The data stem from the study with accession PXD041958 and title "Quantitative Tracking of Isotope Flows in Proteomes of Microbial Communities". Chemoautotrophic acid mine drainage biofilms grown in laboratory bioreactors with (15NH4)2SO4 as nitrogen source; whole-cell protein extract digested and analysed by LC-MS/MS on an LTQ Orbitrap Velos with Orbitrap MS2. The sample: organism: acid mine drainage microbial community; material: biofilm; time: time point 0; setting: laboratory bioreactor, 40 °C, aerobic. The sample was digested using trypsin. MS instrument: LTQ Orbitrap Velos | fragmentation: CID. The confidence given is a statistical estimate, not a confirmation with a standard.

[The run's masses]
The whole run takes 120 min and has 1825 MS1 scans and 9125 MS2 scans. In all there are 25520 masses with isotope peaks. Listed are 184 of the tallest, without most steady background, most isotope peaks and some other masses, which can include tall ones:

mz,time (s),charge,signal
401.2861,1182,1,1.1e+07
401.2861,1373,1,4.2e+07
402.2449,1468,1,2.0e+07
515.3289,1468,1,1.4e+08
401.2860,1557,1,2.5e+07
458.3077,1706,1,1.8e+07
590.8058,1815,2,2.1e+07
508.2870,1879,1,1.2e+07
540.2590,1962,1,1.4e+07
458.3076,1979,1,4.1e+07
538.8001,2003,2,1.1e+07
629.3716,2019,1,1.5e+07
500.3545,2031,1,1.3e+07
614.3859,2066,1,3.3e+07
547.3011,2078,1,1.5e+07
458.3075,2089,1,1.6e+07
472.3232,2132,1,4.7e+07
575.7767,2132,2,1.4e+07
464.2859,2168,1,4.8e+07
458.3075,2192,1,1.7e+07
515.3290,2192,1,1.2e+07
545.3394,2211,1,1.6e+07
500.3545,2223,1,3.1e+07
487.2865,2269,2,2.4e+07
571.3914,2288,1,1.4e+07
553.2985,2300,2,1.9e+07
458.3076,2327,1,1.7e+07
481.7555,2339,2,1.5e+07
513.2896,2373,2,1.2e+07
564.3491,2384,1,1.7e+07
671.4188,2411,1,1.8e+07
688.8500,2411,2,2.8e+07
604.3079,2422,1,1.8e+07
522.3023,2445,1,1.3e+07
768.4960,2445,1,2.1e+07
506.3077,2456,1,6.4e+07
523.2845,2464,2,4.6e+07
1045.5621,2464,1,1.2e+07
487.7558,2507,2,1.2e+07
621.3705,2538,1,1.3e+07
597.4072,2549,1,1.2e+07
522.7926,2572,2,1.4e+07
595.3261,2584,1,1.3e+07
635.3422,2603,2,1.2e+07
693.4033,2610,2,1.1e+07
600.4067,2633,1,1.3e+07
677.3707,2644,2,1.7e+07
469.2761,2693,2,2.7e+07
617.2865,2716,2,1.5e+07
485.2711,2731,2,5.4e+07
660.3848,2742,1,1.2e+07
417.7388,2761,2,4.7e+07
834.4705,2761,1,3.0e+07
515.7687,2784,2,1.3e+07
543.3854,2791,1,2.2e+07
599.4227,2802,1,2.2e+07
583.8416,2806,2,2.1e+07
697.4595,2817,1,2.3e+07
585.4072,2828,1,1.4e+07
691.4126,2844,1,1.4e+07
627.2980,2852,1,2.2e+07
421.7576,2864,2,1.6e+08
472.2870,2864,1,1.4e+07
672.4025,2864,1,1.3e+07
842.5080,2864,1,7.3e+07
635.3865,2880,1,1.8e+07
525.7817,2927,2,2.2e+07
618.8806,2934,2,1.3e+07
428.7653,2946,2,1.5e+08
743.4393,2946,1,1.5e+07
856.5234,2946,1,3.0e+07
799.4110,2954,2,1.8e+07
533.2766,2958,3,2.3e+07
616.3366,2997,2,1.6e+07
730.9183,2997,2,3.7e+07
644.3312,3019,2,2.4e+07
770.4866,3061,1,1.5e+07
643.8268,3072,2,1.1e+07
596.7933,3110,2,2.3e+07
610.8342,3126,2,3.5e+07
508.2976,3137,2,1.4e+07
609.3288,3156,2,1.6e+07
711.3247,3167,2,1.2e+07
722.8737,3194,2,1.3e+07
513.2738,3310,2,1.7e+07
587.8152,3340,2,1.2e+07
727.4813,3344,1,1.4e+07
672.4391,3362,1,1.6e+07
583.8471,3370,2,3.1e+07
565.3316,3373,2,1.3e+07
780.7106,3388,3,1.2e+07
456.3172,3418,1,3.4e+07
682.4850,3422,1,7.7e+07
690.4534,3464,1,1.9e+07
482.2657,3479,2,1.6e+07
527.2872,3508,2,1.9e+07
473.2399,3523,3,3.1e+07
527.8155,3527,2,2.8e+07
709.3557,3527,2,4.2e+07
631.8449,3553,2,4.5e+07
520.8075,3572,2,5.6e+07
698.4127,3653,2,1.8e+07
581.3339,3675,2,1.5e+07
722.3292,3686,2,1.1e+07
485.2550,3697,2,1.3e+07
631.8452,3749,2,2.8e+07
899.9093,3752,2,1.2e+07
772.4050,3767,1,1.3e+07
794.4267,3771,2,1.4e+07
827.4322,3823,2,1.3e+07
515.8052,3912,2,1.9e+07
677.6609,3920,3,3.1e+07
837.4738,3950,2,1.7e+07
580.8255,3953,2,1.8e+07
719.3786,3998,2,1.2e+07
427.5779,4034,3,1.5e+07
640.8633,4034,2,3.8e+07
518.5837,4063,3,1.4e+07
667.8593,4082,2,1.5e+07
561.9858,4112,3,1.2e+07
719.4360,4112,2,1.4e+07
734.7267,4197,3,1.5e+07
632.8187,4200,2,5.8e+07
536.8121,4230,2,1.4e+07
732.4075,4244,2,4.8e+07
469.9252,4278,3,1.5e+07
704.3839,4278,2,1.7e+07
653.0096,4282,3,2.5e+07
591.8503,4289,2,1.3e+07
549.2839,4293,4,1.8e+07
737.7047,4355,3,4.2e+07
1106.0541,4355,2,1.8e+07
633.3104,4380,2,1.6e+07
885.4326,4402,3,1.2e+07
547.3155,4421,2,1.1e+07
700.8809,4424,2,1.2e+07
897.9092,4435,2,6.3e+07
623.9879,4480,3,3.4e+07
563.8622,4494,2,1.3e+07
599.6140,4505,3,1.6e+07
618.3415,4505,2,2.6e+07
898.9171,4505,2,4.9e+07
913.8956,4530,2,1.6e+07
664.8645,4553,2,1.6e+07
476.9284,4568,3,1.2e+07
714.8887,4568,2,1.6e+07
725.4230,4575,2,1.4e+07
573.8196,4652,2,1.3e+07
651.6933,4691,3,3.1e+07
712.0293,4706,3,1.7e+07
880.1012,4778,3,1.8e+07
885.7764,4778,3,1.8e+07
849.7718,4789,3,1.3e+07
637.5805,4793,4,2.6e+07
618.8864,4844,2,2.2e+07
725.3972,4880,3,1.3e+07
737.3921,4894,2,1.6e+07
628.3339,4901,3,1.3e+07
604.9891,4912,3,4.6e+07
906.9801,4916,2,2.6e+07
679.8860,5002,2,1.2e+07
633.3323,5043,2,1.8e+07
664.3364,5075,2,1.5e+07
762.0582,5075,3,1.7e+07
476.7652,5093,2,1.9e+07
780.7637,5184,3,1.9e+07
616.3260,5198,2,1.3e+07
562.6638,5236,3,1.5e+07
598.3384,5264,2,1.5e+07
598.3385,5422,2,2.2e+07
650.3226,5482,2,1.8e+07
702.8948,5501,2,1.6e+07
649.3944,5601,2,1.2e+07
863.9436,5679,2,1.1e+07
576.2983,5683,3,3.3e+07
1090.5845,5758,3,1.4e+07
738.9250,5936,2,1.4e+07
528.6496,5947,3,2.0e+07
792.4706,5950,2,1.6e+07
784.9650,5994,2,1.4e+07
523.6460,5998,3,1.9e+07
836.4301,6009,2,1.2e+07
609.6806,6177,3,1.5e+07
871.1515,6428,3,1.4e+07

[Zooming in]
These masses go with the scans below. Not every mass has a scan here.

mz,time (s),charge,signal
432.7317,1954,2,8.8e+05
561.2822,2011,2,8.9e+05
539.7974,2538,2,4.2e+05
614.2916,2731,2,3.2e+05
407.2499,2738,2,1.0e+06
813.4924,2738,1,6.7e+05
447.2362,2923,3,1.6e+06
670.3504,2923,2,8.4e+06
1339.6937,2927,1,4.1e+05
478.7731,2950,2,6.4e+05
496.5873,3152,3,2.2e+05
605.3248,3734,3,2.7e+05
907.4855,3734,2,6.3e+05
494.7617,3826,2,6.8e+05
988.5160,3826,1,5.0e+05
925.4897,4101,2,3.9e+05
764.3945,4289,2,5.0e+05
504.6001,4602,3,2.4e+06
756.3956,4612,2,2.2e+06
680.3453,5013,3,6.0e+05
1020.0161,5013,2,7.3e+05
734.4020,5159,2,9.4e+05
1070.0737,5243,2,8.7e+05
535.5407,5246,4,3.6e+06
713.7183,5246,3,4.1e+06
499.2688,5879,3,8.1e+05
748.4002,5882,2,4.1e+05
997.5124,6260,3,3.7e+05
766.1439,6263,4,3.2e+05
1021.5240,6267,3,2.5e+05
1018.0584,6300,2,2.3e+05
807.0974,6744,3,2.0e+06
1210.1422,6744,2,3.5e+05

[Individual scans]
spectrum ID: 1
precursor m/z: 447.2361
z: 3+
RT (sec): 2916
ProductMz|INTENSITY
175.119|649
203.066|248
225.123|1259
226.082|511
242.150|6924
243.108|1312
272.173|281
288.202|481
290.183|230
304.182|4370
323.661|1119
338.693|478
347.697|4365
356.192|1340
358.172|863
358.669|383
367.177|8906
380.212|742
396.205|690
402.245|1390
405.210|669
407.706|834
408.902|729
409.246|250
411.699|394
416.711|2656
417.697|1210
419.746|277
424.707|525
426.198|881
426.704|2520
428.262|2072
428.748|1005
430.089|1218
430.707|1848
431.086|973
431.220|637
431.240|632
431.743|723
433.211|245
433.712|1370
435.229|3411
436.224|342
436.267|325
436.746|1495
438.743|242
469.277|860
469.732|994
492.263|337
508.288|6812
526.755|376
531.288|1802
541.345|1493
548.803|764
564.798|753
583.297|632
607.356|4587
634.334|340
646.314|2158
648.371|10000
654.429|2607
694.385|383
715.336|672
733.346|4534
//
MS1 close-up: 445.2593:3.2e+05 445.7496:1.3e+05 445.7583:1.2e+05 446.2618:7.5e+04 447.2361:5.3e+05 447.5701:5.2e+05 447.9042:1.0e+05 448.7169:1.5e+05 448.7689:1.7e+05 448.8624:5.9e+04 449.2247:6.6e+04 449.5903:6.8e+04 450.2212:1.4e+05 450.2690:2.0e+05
Fragment matches:
mz,ion
175.12,y1 +R
288.20,y2 +L
402.25,y3 +N
531.29,y4 +E
646.31,y5 +D
323.66,y5 2+
733.35,y6 +S
367.18,y6 2+
416.71,y7 2+ +V
508.29,b5
607.36,b6 +V
304.18,b6 2+
694.39,b7 +S
347.70,b7 2+
405.21,b8 2+ +D
469.73,b9 2+ +E
526.76,b10 2+ +N
583.30,b11 2+ +L
715.34,y6-H2O
358.17,y6-H2O 2+
407.71,y7-H2O 2+
338.69,b7-H2O 2+
396.21,b8-H2O 2+
203.07,internal SD
Leading candidate: HTIGVVSDENLR (0.99)

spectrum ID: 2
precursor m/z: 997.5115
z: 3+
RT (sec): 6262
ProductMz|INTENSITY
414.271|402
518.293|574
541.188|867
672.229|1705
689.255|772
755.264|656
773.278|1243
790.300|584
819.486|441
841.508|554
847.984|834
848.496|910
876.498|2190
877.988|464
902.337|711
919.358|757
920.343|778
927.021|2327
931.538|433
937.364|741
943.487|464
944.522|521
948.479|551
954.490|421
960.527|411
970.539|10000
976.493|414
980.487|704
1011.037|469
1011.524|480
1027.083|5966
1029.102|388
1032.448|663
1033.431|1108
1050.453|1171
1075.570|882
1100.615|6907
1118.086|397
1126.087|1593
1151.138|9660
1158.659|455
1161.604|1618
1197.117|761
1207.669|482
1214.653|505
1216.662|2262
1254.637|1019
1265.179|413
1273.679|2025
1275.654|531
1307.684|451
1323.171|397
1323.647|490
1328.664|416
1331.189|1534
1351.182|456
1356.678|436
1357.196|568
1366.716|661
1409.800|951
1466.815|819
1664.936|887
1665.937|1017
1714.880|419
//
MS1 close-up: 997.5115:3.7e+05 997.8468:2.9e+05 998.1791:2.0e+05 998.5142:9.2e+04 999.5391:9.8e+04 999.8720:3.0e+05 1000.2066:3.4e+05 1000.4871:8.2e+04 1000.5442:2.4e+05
Fragment matches:
mz,ion
414.27,y4
841.51,y8
970.54,y9 +E
819.49,y16 2+
847.98,y17 2+ +G
876.50,y18 2+ +G
927.02,y19 2+ +T
1027.08,y21 2+ +IS
1100.62,y22 2+ +F
1151.14,y23 2+ +T
1216.66,y24 2+ +M
1273.68,y25 2+ +N
1331.19,y26 2+ +D
1366.72,y27 2+ +A
954.49,y28 3+ +E
689.26,b7
790.30,b8 +T
937.36,b9 +F
1050.45,b10 +I
1207.67,y24-H2O 2+
1265.18,y25-NH3 2+
541.19,b6-NH3
672.23,b7-NH3
773.28,b8-NH3
919.36,b9-H2O
920.34,b9-NH3
1032.45,b10-H2O
1033.43,b10-NH3
1328.66,b27-NH3 2+
1356.68,b28-H2O 2+
Leading candidate: AGEADNMTFISTGGGAALELLEGKELPGLK with an M+1 precursor (0.99)

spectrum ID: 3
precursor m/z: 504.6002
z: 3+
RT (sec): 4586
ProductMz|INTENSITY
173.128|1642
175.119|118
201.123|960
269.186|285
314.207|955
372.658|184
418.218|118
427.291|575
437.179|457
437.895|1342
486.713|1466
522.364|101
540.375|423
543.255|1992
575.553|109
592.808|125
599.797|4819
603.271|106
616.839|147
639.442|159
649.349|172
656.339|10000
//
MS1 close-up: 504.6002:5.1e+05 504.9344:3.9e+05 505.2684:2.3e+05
Fragment matches:
mz,ion
175.12,y1 +R
372.66,y6 2+
437.18,y7 2+ +E
486.71,y8 2+ +V
543.26,y9 2+ +L
599.80,y10 2+ +L
656.34,y11 2+ +I
437.90,y11 3+
201.12,b2 +SL
314.21,b3 +I
427.29,b4 +L
540.38,b5 +L
639.44,b6 +V
522.36,b5-H2O
173.13,a2
Leading candidate: SLILLVEDHDMAR (0.99)

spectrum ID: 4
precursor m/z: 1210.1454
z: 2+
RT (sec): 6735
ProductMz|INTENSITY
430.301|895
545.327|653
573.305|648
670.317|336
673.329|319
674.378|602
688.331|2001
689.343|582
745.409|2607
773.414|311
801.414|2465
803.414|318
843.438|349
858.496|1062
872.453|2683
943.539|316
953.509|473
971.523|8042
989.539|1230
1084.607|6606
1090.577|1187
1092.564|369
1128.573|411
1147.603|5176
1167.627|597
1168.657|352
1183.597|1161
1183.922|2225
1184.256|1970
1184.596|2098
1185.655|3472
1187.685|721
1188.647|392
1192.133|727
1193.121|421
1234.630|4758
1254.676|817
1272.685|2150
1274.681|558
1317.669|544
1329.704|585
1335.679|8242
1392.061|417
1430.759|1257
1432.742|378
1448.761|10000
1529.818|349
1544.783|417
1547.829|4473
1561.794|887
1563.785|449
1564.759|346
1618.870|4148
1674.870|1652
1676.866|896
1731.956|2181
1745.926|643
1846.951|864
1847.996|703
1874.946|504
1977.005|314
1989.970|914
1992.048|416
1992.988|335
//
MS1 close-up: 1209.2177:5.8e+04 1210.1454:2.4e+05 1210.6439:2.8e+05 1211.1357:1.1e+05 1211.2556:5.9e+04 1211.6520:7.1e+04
Fragment matches:
mz,ion
430.30,y4
545.33,y5 +D
674.38,y6 +E
745.41,y7 +A
858.50,y8 +I
989.54,y9 +M
1090.58,y10 +T
1147.60,y11 +G
1234.63,y12 +S
1335.68,y13 +T
1448.76,y14 +L
1547.83,y15 +V
1618.87,y16 +A
1731.96,y17 +I
573.31,b5
688.33,b6 +D
801.41,b7 +I
872.45,b8 +A
971.52,b9 +V
1084.61,b10 +L
1185.66,b11 +T
1272.69,b12 +S
1329.70,b13 +G
1430.76,b14 +T
1561.79,b15 +M
1674.87,b16 +I
1745.93,b17 +A
1874.95,b18 +E
1989.97,b19 +D
1317.67,y13-H2O
1529.82,y15-H2O
670.32,b6-H2O
953.51,b9-H2O
1254.68,b12-H2O
1544.78,b15-NH3
1128.57,b22-NH3 2+
1846.95,a18
Leading candidate: KAMLEDIAVLTSGTMIAEDLGLK (0.99)

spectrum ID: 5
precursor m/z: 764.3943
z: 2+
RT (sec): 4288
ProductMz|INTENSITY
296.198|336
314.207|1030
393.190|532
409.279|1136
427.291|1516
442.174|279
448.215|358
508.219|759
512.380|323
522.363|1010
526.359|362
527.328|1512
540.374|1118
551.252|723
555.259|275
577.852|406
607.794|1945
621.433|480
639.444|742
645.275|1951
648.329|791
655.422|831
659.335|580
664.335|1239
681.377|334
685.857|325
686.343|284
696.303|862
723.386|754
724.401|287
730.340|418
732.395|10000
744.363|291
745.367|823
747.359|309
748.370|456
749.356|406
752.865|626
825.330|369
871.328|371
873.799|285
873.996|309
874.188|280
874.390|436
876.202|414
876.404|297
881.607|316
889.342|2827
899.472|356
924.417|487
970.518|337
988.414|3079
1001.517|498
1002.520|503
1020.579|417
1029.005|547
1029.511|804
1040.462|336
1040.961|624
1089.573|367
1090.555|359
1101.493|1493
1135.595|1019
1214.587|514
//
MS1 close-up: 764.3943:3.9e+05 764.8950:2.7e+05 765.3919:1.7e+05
Relative to scan 3, the neutral mass is about 16.00 Da heavier. The peaks in common include scan 3's b3, b4, b5 and b6. Moved by the same mass, divided by the ion's charge: that scan's y9 2+ to 551.25, y10 2+ to 607.79, y11 2+ to 664.34.
Fragment matches:
mz,ion
393.19,y3 +M(+15.99)AR
508.22,y4 +D
645.28,y5 +H
889.34,y7 +ED
988.41,y8 +V
1101.49,y9 +L
551.25,y9 2+
1214.59,y10 +L
607.79,y10 2+
664.34,y11 2+ +I
314.21,b3 +SLI
427.29,b4 +L
540.37,b5 +L
639.44,b6 +V
1020.58,b9 +EDH
1135.60,b10 +D
696.30,y6-CH4SO
871.33,y7-H2O
924.42,y8-CH4SO
296.20,b3-H2O
409.28,b4-H2O
522.36,b5-H2O
621.43,b6-H2O
512.38,a5
732.40,prec-CH4SO 2+
Leading candidate: SLILLVEDHDM(+15.99)AR (0.99)

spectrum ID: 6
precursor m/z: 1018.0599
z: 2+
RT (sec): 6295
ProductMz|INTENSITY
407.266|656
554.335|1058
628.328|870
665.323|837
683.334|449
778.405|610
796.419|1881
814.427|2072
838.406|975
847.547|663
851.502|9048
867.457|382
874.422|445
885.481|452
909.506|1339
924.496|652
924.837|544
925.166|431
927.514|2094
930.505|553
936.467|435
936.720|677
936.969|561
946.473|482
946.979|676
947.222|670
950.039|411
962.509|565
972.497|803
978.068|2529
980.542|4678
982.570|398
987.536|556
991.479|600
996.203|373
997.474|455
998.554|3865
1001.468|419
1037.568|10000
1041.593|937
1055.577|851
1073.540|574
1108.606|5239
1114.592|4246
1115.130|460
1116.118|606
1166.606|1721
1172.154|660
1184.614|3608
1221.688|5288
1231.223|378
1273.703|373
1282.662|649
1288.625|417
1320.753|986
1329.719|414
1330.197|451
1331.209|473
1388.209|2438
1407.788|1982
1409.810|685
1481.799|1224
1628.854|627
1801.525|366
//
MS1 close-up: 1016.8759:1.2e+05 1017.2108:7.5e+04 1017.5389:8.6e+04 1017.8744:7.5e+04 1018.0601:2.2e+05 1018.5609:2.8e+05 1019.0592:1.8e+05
Fragment matches:
mz,ion
407.27,y3 +FLK
554.34,y4 +F
851.50,y7 +PSL
980.54,y8 +E
1037.57,y9 +G
1108.61,y10 +A
1221.69,y11 +L
1320.75,y12 +V
1407.79,y13 +S
628.33,b7
814.43,b9 +SV
927.51,b10 +L
998.55,b11 +A
1055.58,b12 +G
1184.61,b13 +E
1481.80,b16 +PSL
1628.85,b17 +F
796.42,b9-H2O
909.51,b10-H2O
1166.61,b13-H2O
Leading candidate: IAGESGLSVLAGEPSLFFLK (0.90)

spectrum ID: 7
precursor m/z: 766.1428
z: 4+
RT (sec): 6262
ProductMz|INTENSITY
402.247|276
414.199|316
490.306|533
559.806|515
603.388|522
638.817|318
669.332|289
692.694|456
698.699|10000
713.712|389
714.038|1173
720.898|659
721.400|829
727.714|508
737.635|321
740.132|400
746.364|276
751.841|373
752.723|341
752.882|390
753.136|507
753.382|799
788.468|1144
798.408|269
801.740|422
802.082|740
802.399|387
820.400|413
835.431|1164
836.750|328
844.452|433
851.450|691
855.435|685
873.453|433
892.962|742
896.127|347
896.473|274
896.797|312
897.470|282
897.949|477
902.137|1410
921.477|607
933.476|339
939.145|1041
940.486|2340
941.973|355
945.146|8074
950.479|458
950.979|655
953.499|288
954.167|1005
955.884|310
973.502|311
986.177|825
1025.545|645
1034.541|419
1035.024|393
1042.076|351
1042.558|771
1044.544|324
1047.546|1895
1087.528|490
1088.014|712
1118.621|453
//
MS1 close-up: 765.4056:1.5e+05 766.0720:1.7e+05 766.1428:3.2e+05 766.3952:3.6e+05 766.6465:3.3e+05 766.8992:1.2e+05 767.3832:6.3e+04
Fragment matches:
mz,ion
490.31,y4
603.39,y5 +I
788.47,y7 +NA
720.90,y12 2+
892.96,y15 2+ +NET
950.48,y16 2+ +D
752.72,y19 3+ +KDI
801.74,y20 3+ +F
835.43,y21 3+ +T
902.14,y23 3+ +SL
945.15,y24 3+ +E
638.82,b11 2+
1087.53,b18 2+
939.15,b24 3+
941.97,y16-NH3 2+
751.84,b13-NH3 2+
721.40,y12 2+ iso1
802.08,y20 3+ iso1
950.98,y16 2+ iso1
Leading candidate: NIESLTFKDIDNETFDKYVNAIIMVK with an M+1 precursor (0.85) / N(+0.98)IESLTFKDIDNETFDKYVNAIIMVK (0.10)

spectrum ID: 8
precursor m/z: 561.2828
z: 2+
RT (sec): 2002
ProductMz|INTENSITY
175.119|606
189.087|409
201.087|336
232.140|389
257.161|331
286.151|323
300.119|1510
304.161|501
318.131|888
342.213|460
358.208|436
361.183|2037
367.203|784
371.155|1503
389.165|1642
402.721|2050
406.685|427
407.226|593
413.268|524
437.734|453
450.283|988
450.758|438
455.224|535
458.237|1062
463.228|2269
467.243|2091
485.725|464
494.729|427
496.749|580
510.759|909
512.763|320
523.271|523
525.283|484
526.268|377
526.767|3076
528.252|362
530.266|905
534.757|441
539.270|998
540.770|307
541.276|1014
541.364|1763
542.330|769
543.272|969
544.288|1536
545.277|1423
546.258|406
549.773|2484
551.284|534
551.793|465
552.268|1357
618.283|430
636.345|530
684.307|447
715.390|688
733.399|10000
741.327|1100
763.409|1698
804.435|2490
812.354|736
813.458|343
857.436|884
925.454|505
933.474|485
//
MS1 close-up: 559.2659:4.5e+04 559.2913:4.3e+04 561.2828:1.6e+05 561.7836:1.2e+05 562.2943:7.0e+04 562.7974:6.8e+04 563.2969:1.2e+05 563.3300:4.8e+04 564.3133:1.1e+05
Fragment matches:
mz,ion
450.28,y3 +RFK
636.35,y5 +GE
733.40,y6 +P
367.20,y6 2+
804.44,y7 +A
402.72,y7 2+
933.47,y8 +E
467.24,y8 2+
510.76,y9 2+ +S
189.09,b2 +TS
318.13,b3 +E
389.17,b4 +A
715.39,y6-H2O
458.24,y8-H2O 2+
300.12,b3-H2O
371.16,b4-H2O
201.09,internal EA
286.15,internal ER
Leading candidate: TSEAPGERFK (0.99)

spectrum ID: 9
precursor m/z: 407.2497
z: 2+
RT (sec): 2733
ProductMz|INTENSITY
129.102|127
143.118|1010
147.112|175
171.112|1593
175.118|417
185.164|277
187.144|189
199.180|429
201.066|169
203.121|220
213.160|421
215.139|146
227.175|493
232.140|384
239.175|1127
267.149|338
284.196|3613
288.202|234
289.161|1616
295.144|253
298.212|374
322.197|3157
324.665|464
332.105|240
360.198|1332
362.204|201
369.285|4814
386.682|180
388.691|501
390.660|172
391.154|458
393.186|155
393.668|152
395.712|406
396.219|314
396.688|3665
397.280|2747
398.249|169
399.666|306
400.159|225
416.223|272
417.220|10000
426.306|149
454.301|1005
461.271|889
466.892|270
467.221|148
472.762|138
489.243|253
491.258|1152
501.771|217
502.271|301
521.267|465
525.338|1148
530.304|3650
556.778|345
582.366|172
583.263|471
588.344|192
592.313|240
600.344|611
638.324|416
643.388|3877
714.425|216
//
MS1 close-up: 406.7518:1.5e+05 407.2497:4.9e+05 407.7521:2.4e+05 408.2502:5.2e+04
Fragment matches:
mz,ion
175.12,y1 +R
232.14,y2 +G
289.16,y3 +G
360.20,y4 +A
417.22,y5 +G
530.30,y6 +I
643.39,y7 +L
322.20,y7 2+
714.43,y8 +A
171.11,b2 +VA
284.20,b3 +L
397.28,b4 +I
454.30,b5 +G
525.34,b6 +A
582.37,b7 +G
143.12,a2
369.29,a4
426.31,a5
199.18,internal LI-CO
227.18,internal LI
298.21,internal ALI
Leading candidate: VALIGAGGR (0.99)

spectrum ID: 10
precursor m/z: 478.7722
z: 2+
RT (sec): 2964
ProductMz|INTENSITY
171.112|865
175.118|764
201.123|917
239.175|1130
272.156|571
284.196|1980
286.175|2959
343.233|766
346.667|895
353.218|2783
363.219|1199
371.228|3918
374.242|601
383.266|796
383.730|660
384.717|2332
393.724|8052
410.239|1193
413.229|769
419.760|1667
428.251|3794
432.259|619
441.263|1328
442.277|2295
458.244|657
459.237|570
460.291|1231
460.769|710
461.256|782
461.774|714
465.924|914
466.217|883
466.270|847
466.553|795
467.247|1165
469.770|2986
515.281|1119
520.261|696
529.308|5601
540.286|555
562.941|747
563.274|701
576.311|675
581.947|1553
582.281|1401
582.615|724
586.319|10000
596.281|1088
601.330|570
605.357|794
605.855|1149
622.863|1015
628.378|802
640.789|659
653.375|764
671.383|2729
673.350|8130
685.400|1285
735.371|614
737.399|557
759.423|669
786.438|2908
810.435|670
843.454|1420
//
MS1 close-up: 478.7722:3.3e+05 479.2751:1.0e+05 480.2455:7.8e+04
Fragment matches:
mz,ion
374.24,y3 +QVK
586.32,y5 +PD
673.35,y6 +S
786.44,y7 +L
393.72,y7 2+
843.45,y8 +G
171.11,b2 +LG
284.20,b3 +L
371.23,b4 +S
810.44,b8
384.72,y7-H2O 2+
413.23,y8-H2O 2+
353.22,b4-H2O
343.23,a4
469.77,prec-H2O 2+
201.12,internal LS
Leading candidate: LGLSPDQVK (0.98)

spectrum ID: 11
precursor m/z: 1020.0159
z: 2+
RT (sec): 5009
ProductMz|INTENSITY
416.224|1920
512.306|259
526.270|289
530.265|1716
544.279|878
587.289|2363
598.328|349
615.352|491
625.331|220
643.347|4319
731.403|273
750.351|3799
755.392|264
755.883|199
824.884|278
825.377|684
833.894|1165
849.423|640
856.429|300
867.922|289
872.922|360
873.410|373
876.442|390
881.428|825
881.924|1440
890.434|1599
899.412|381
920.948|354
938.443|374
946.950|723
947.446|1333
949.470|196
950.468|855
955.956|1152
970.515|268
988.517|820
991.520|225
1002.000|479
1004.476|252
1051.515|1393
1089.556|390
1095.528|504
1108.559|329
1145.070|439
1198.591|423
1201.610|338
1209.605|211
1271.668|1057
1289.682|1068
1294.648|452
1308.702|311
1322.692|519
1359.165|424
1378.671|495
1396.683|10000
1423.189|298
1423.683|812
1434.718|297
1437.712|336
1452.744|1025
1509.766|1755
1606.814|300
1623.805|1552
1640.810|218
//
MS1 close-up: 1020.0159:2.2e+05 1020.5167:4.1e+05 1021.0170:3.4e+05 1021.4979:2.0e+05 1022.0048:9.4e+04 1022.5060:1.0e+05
Fragment matches:
mz,ion
416.22,y4
587.29,y6 +GN
750.35,y7 +Y
849.42,y8 +V
950.47,y9 +T
1051.52,y10 +T
1198.59,y11 +F
1396.68,y13 +PT
755.39,y14 2+ +L
1640.81,y15 +M
856.43,y16 2+ +A
920.95,y17 2+ +E
530.27,b5
643.35,b6 +L
988.52,b9 +PTF
1089.56,b10 +T
1289.68,b12 +TV
1452.74,b13 +Y
1509.77,b14 +G
1623.81,b15 +N
1378.67,y13-H2O
625.33,b6-H2O
970.52,b9-H2O
1271.67,b12-H2O
1434.72,b13-H2O
615.35,a6
Leading candidate: VVEAMLPTFTTVYGNPGSR (0.99)

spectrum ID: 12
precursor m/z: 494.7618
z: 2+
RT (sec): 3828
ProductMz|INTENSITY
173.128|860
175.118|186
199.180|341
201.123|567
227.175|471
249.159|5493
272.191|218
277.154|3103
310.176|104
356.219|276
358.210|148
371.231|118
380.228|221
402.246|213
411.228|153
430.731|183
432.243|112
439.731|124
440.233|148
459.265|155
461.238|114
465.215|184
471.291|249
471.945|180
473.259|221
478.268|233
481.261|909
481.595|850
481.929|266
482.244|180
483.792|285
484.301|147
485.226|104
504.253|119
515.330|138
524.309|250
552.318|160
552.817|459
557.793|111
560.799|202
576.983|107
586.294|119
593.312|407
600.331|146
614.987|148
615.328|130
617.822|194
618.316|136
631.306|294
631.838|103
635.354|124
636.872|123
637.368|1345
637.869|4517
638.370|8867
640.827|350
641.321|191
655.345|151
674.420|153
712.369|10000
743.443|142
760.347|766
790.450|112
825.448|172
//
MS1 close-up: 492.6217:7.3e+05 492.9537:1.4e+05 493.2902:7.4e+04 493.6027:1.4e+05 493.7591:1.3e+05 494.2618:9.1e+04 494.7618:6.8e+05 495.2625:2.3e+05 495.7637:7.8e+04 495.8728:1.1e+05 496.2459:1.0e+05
Fragment matches:
mz,ion
310.18,y2 +YK
411.23,y3 +T
524.31,y4 +L
655.35,y5 +M
712.37,y6 +G
825.45,y7 +I
277.15,b2 +YI
465.22,b4 +GM
249.16,a2
Leading candidate: YIGMLTYK (0.90)

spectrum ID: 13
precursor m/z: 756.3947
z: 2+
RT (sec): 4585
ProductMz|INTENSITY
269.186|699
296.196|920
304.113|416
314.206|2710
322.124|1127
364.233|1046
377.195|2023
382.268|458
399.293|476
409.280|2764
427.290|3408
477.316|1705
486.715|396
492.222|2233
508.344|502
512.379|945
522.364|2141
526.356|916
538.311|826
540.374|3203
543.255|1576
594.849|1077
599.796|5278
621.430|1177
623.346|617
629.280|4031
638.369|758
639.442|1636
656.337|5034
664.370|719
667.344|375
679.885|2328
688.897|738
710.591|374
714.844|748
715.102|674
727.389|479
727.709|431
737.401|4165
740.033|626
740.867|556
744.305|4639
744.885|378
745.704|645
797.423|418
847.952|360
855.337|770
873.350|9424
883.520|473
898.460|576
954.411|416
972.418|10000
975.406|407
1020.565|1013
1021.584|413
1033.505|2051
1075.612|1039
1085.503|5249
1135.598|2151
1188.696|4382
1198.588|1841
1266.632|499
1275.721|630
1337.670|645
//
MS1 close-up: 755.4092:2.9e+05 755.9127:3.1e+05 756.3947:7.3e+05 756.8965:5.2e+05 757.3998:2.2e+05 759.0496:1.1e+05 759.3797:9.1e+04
The same neutral mass as scan 3, at another charge and at about the same time. Recurring here: that scan's b3, b4, b5, b6, y8 2+, y9 2+, y10 2+ and y11 2+.
Fragment matches:
mz,ion
377.20,y3 +MAR
492.22,y4 +D
629.28,y5 +H
744.31,y6 +D
873.35,y7 +E
972.42,y8 +V
486.72,y8 2+
1085.50,y9 +L
543.26,y9 2+
1198.59,y10 +L
599.80,y10 2+
656.34,y11 2+ +I
314.21,b3 +SLI
427.29,b4 +L
540.37,b5 +L
639.44,b6 +V
1020.57,b9 +EDH
1135.60,b10 +D
1266.63,b11 +M
1337.67,b12 +A
855.34,y7-H2O
954.41,y8-H2O
296.20,b3-H2O
409.28,b4-H2O
522.36,b5-H2O
621.43,b6-H2O
399.29,a4
512.38,a5
Leading candidate: SLILLVEDHDMAR (0.99)

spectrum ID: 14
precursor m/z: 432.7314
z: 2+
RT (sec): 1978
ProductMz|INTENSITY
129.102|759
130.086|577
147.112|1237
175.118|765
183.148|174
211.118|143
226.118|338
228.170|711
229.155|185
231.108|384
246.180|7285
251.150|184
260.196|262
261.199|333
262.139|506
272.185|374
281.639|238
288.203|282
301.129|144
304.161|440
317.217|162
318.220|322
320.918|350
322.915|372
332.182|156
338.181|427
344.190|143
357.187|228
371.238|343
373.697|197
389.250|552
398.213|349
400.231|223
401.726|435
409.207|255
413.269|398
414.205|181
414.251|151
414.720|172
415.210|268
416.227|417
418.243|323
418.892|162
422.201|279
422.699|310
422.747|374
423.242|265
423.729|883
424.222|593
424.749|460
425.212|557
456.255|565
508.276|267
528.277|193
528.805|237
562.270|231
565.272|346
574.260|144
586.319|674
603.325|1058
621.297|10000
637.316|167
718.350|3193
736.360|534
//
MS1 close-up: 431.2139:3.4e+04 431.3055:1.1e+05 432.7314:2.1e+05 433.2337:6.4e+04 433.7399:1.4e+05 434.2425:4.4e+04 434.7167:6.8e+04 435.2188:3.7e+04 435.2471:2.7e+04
Fragment matches:
mz,ion
147.11,y1 +K
262.14,y2 +D
409.21,y3 +F
508.28,y4 +V
637.32,y5 +E
357.19,b3 +ARE
456.26,b4 +V
603.33,b5 +F
718.35,b6 +D
129.10,y1-H2O
130.09,y1-NH3
211.12,b2-NH3
423.73,prec-H2O 2+
424.22,prec-NH3 2+
Leading candidate: AREVFDK (0.85) / none of these (0.15)

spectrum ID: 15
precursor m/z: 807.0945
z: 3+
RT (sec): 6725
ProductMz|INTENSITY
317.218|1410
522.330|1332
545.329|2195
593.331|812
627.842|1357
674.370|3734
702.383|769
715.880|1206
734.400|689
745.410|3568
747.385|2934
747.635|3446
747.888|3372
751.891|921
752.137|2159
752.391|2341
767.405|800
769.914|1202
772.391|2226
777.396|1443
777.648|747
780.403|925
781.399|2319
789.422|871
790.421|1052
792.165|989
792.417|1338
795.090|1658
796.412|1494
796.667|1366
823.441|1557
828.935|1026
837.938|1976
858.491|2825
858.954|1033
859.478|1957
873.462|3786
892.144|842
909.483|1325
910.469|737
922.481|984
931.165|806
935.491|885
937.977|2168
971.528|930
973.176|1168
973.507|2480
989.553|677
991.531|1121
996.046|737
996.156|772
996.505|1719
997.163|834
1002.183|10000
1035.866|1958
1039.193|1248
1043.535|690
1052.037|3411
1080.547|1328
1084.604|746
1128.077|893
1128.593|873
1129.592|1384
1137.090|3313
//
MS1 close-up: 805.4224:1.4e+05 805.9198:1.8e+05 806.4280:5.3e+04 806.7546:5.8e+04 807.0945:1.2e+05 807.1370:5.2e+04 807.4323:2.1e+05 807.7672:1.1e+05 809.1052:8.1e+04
The same neutral mass as scan 4, in a different charge state and at about the same time. The peaks in common include that scan's b9, b10, y5, y6, y7 and y8.
Fragment matches:
mz,ion
317.22,y3 +GLK
545.33,y5 +DL
674.37,y6 +E
745.41,y7 +A
858.49,y8 +I
971.53,b9
1084.60,b10 +L
593.33,b11 2+ +T
715.88,b14 2+ +SGT
781.40,b15 2+ +M
837.94,b16 2+ +I
873.46,b17 2+ +A
937.98,b18 2+ +E
1052.04,b20 2+ +DL
1080.55,b21 2+ +G
1137.09,b22 2+ +L
1129.59,y11-H2O
627.84,b12-H2O 2+
772.39,b15-H2O 2+
828.94,b16-H2O 2+
1128.08,b22-H2O 2+
Leading candidate: KAMLEDIAVLTSGTMIAEDLGLK (0.99)

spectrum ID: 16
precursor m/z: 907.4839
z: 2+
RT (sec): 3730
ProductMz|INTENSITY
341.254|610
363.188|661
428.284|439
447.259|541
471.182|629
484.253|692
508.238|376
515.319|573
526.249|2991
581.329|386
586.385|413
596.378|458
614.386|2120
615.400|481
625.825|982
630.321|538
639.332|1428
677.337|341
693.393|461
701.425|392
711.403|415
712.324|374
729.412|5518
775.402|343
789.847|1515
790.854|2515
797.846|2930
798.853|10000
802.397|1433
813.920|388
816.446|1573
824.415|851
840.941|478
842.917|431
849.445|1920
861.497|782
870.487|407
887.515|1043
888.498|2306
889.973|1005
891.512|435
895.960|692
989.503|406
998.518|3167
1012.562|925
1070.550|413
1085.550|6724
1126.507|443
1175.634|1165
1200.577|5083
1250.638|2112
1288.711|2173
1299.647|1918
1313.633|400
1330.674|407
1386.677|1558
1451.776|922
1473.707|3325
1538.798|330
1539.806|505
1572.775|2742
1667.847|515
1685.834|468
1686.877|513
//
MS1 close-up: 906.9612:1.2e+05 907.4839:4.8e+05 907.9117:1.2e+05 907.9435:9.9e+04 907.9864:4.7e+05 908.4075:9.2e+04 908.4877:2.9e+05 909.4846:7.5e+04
Fragment matches:
mz,ion
363.19,y3 +SEK
526.25,y4 +Y
639.33,y5 +I
802.40,y6 +Y
998.52,y8 +PV
1085.55,y9 +S
1200.58,y10 +D
1299.65,y11 +V
1386.68,y12 +S
1473.71,y13 +S
1572.78,y14 +V
341.25,b3 +KIV
428.28,b4 +S
515.32,b5 +S
614.39,b6 +V
729.41,b7 +D
816.45,b8 +S
1012.56,b10 +PV
1175.63,b11 +Y
1288.71,b12 +I
1451.78,b13 +Y
1538.80,b14 +S
1667.85,b15 +E
508.24,y4-H2O
596.38,b6-H2O
711.40,b7-H2O
1539.81,b14 iso1
Leading candidate: KIVSSVDSPVYIYSEK (0.99)

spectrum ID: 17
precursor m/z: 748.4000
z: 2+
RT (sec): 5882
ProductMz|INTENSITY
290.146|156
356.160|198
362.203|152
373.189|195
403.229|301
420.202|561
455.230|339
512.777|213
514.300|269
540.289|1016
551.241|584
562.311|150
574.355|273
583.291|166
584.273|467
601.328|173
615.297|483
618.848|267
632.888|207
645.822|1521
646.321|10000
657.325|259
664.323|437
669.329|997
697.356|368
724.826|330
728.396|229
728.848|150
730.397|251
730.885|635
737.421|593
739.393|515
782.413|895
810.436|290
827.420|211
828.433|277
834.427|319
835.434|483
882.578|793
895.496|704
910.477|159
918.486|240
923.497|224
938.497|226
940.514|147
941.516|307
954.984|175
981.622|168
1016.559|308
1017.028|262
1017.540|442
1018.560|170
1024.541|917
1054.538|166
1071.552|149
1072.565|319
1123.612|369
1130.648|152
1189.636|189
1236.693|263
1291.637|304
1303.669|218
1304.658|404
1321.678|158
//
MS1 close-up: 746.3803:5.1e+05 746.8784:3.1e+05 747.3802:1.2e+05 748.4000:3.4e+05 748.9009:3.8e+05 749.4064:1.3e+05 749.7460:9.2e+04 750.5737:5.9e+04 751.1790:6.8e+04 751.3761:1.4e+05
Fragment matches:
mz,ion
290.15,y2 +DR
403.23,y3 +L
540.29,y4 +H
669.33,y5 +E
782.41,y6 +L
895.50,y7 +L
1024.54,y8 +E
512.78,y8 2+
1123.61,y9 +V
562.31,y9 2+
1236.69,y10 +L
618.85,y10 2+
373.19,b3 +QML
1321.68,b11
356.16,b3-NH3
455.23,b4-NH3
583.29,b5-H2O
584.27,b5-NH3
697.36,b6-NH3
810.44,b7-NH3
938.50,b8-H2O
1189.64,b10-NH3
1303.67,b11-H2O
1304.66,b11-NH3
739.39,prec-H2O 2+
Leading candidate: QMLVELLEHLDR (0.99)

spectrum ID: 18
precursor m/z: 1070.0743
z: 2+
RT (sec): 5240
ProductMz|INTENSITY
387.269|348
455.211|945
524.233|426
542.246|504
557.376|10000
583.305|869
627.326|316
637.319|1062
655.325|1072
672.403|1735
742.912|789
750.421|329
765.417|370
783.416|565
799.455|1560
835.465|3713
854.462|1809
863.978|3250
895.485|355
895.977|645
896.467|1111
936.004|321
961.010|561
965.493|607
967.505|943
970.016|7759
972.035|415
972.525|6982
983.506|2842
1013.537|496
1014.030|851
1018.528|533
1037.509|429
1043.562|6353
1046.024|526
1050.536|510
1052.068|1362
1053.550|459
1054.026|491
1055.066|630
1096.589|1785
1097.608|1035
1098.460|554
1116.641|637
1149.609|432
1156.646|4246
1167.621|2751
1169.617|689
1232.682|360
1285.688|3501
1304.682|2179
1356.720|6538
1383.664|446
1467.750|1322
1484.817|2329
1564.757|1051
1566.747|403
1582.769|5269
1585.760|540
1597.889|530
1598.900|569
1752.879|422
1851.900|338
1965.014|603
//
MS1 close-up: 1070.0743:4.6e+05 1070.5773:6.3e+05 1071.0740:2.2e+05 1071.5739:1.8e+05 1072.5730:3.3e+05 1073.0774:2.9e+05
Fragment matches:
mz,ion
387.27,y3 +VIR
557.38,y5 +GL
672.40,y6 +D
835.47,y7 +Y
972.53,y8 +H
1043.56,y9 +A
1156.65,y10 +L
1285.69,y11 +E
1356.72,y12 +A
1484.82,y13 +K
742.91,y13 2+
1597.89,y14 +L
799.46,y14 2+
863.98,y15 2+ +E
970.02,y17 2+ +PD
1013.54,y18 2+ +S
542.25,b5
655.33,b6 +L
783.42,b7 +K
854.46,b8 +A
983.51,b9 +E
1096.59,b10 +L
1167.62,b11 +A
1304.68,b12 +H
1467.75,b13 +Y
1582.77,b14 +D
1752.88,b16 +GL
1965.01,b18 +VI
961.01,y17-H2O 2+
524.23,b5-H2O
637.32,b6-H2O
765.42,b7-H2O
965.49,b9-H2O
1149.61,b11-H2O
1564.76,b14-H2O
455.21,internal PDEL
583.31,internal PDELK
1014.03,y18 2+ iso1
1598.90,y14 iso1
Leading candidate: LSPDELKAELAHYDGLVIR (0.99)

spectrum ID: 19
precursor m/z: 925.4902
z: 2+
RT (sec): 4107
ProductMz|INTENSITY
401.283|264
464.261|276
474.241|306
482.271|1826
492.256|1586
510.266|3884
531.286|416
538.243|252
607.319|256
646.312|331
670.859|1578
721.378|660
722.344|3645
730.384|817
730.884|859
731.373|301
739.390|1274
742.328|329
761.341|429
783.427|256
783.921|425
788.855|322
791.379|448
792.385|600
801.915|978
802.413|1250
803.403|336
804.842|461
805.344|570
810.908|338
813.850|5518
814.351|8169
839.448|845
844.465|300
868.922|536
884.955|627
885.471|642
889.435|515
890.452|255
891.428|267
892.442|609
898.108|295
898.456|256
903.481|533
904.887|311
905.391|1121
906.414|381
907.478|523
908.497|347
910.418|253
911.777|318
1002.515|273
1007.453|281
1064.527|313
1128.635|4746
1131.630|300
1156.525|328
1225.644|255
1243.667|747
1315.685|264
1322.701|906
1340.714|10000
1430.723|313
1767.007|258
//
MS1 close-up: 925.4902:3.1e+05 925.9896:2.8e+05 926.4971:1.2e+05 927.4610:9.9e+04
Fragment matches:
mz,ion
401.28,y3 +LLR
1128.64,y10
1243.67,y11 +N(+0.98)
1340.71,y12 +P
670.86,y12 2+
739.39,y13 2+ +H
839.45,y15 2+ +SL
510.27,b5
607.32,b6 +P
722.34,b7 +N(+0.98)
1064.53,b11
1225.64,y11-H2O
1322.70,y12-H2O
730.38,y13-H2O 2+
730.88,y13-NH3 2+
492.26,b5-H2O
482.27,a5
Leading candidate: TASLHPN(+0.98)GTAIQQELLR (0.90)

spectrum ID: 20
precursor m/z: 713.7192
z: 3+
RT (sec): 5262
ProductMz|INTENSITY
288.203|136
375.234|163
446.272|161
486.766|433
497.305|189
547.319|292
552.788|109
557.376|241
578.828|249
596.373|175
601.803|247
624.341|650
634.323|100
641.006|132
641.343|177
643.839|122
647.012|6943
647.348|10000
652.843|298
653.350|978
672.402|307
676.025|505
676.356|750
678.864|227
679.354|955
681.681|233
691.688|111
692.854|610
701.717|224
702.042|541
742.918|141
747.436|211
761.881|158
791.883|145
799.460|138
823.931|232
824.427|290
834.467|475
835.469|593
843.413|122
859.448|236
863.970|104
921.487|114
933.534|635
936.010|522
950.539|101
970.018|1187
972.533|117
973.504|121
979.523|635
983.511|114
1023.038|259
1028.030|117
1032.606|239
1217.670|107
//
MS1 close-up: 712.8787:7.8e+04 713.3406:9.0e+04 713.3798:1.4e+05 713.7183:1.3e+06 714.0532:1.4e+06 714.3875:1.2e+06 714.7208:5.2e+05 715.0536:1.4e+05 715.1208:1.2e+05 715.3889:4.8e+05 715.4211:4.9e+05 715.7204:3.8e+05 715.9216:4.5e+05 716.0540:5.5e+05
Same neutral mass as scan 18, at another charge and at about the same time. The peaks in common include scan 18's y5, y6, y7, y8, y13 2+, y14 2+, y15 2+ and y17 2+.
Fragment matches:
mz,ion
288.20,y2 +IR
557.38,y5 +GLV
672.40,y6 +D
835.47,y7 +Y
972.53,y8 +H
486.77,y8 2+
578.83,y10 2+ +LA
678.86,y12 2+ +AE
742.92,y13 2+ +K
799.46,y14 2+ +L
863.97,y15 2+ +E
921.49,y16 2+ +D
970.02,y17 2+ +P
647.01,y17 3+
676.03,y18 3+ +S
983.51,b9
652.84,b12 2+ +LAH
791.88,b14 2+ +YD
643.84,b12-H2O 2+
647.35,y17 3+ iso1
676.36,y18 3+ iso1
Leading candidate: LSPDELKAELAHYDGLVIR (0.90)

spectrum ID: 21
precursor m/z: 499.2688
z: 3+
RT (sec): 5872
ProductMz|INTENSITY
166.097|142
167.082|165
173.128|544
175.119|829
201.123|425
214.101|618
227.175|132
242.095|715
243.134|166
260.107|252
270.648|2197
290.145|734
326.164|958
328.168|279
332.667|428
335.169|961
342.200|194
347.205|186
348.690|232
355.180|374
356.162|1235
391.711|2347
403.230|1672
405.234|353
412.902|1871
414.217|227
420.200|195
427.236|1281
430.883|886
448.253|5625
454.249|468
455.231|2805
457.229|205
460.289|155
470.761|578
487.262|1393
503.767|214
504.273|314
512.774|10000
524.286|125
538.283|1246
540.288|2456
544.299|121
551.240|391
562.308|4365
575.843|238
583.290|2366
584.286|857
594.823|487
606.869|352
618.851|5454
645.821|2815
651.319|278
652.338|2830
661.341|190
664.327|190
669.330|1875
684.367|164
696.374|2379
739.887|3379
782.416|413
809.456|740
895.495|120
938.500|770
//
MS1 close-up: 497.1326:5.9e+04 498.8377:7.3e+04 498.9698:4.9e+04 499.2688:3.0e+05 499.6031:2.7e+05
Same neutral mass as scan 17, at another charge and at about the same time. Recurring here: scan 17's y3, y4, y5, y6, y7, y8 2+, y9 2+ and y10 2+.
Fragment matches:
mz,ion
175.12,y1 +R
290.15,y2 +D
403.23,y3 +L
540.29,y4 +H
270.65,y4 2+
669.33,y5 +E
335.17,y5 2+
782.42,y6 +L
391.71,y6 2+
895.50,y7 +L
448.25,y7 2+
512.77,y8 2+ +E
562.31,y9 2+ +V
618.85,y10 2+ +L
412.90,y10 3+
684.37,y11 2+ +M
260.11,b2 +QM
661.34,b11 2+
651.32,y5-H2O
326.16,y5-H2O 2+
503.77,y8-H2O 2+
242.10,b2-H2O
355.18,b3-H2O
356.16,b3-NH3
454.25,b4-H2O
455.23,b4-NH3
583.29,b5-H2O
696.37,b6-H2O
809.46,b7-H2O
938.50,b8-H2O
538.28,b9-H2O 2+
594.82,b10-H2O 2+
652.34,b11-H2O 2+
227.18,internal LL
243.13,internal EL
342.20,internal LVE
Leading candidate: QMLVELLEHLDR (0.99)

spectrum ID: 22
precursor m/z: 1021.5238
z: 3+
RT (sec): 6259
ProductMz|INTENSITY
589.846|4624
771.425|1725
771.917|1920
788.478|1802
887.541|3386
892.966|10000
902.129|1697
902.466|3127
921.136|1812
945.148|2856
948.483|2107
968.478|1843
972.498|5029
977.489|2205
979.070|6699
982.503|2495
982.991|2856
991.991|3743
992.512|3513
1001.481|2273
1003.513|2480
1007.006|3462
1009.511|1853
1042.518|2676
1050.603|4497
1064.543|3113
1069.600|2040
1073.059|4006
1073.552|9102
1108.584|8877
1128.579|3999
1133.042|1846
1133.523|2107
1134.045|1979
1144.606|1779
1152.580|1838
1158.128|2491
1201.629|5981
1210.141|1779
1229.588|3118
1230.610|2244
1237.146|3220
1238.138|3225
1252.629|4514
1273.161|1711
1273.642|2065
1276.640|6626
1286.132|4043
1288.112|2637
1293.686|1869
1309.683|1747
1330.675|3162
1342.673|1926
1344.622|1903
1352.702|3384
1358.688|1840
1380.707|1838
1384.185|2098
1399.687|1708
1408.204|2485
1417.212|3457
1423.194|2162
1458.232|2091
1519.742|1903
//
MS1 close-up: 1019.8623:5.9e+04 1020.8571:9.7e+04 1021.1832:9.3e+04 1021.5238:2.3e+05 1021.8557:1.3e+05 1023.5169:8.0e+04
Fragment matches:
mz,ion
788.48,y7
887.54,y8 +V
1050.60,y9 +Y
589.85,y10 2+ +K
771.43,y13 2+ +TFD
892.97,y15 2+ +NE
1007.01,y17 2+ +ID
1064.54,y18 2+ +D
1128.58,y19 2+ +K
1252.63,y21 2+ +TF
1352.70,y23 2+ +SL
902.13,y23 3+
1417.21,y24 2+ +E
945.15,y24 3+
1276.64,b11
1519.74,b13 +NE
1229.59,b21 2+
1286.13,b22 2+ +I
1342.67,b23 2+ +I
1408.20,b24 2+ +M
1144.61,b10-NH3
1399.69,b24-NH3 2+
902.47,y23 3+ iso1
Leading candidate: NIESLTFKDIDNETFDKYVNAIIMVK with an M+2 precursor (0.99)

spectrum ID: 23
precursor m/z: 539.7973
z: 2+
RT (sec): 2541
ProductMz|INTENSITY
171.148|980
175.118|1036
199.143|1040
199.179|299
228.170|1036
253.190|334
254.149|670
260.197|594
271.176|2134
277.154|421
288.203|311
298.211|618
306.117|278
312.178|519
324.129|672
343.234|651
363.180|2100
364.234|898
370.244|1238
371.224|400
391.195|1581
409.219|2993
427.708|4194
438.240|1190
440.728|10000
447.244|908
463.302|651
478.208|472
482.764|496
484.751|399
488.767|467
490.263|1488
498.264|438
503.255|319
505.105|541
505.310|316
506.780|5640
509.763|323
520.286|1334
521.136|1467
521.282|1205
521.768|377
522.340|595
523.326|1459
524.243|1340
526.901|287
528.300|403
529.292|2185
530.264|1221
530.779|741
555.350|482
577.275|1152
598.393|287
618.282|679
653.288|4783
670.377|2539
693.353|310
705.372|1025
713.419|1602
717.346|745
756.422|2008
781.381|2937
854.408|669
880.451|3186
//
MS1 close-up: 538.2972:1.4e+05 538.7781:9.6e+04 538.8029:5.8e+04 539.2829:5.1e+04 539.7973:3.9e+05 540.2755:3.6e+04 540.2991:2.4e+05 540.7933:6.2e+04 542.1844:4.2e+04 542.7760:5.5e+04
Fragment matches:
mz,ion
175.12,y1 +R
409.22,y3 +FS
524.24,y4 +N(+0.98)
653.29,y5 +E
781.38,y6 +K
391.20,y6 2+
880.45,y7 +V
440.73,y7 2+
490.26,y8 2+ +V
199.14,b2 +VV
298.21,b3 +V
555.35,b5 +KE
670.38,b6 +N(+0.98)
171.15,a2
228.17,internal VK
Leading candidate: VVVKEN(+0.98)FSR (0.99)

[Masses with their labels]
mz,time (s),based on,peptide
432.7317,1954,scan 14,AREVFDK
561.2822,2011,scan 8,TSEAPGERFK
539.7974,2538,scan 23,VVVKEN(+0.98)FSR
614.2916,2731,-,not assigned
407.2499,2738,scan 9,VALIGAGGR
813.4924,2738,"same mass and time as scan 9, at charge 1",VALIGAGGR
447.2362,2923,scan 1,HTIGVVSDENLR
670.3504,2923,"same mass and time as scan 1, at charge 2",HTIGVVSDENLR
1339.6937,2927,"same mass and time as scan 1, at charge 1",HTIGVVSDENLR
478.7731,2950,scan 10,LGLSPDQVK
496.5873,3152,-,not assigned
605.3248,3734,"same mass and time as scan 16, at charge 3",KIVSSVDSPVYIYSEK
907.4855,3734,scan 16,KIVSSVDSPVYIYSEK
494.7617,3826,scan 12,YIGMLTYK
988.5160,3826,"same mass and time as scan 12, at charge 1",YIGMLTYK
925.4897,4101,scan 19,TASLHPN(+0.98)GTAIQQELLR
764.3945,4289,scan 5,SLILLVEDHDM(+15.99)AR
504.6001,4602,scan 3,SLILLVEDHDMAR
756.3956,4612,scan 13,SLILLVEDHDMAR
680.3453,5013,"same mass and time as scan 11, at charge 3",VVEAMLPTFTTVYGNPGSR
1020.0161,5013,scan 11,VVEAMLPTFTTVYGNPGSR
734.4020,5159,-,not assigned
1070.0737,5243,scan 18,LSPDELKAELAHYDGLVIR
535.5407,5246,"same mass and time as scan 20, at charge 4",LSPDELKAELAHYDGLVIR
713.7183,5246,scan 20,LSPDELKAELAHYDGLVIR
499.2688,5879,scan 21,QMLVELLEHLDR
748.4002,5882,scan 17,QMLVELLEHLDR
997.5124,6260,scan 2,AGEADNMTFISTGGGAALELLEGKELPGLK with an M+1 precursor
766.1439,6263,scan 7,NIESLTFKDIDNETFDKYVNAIIMVK with an M+1 precursor
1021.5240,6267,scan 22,NIESLTFKDIDNETFDKYVNAIIMVK with an M+2 precursor
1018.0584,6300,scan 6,IAGESGLSVLAGEPSLFFLK
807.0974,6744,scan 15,KAMLEDIAVLTSGTMIAEDLGLK
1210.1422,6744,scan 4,KAMLEDIAVLTSGTMIAEDLGLK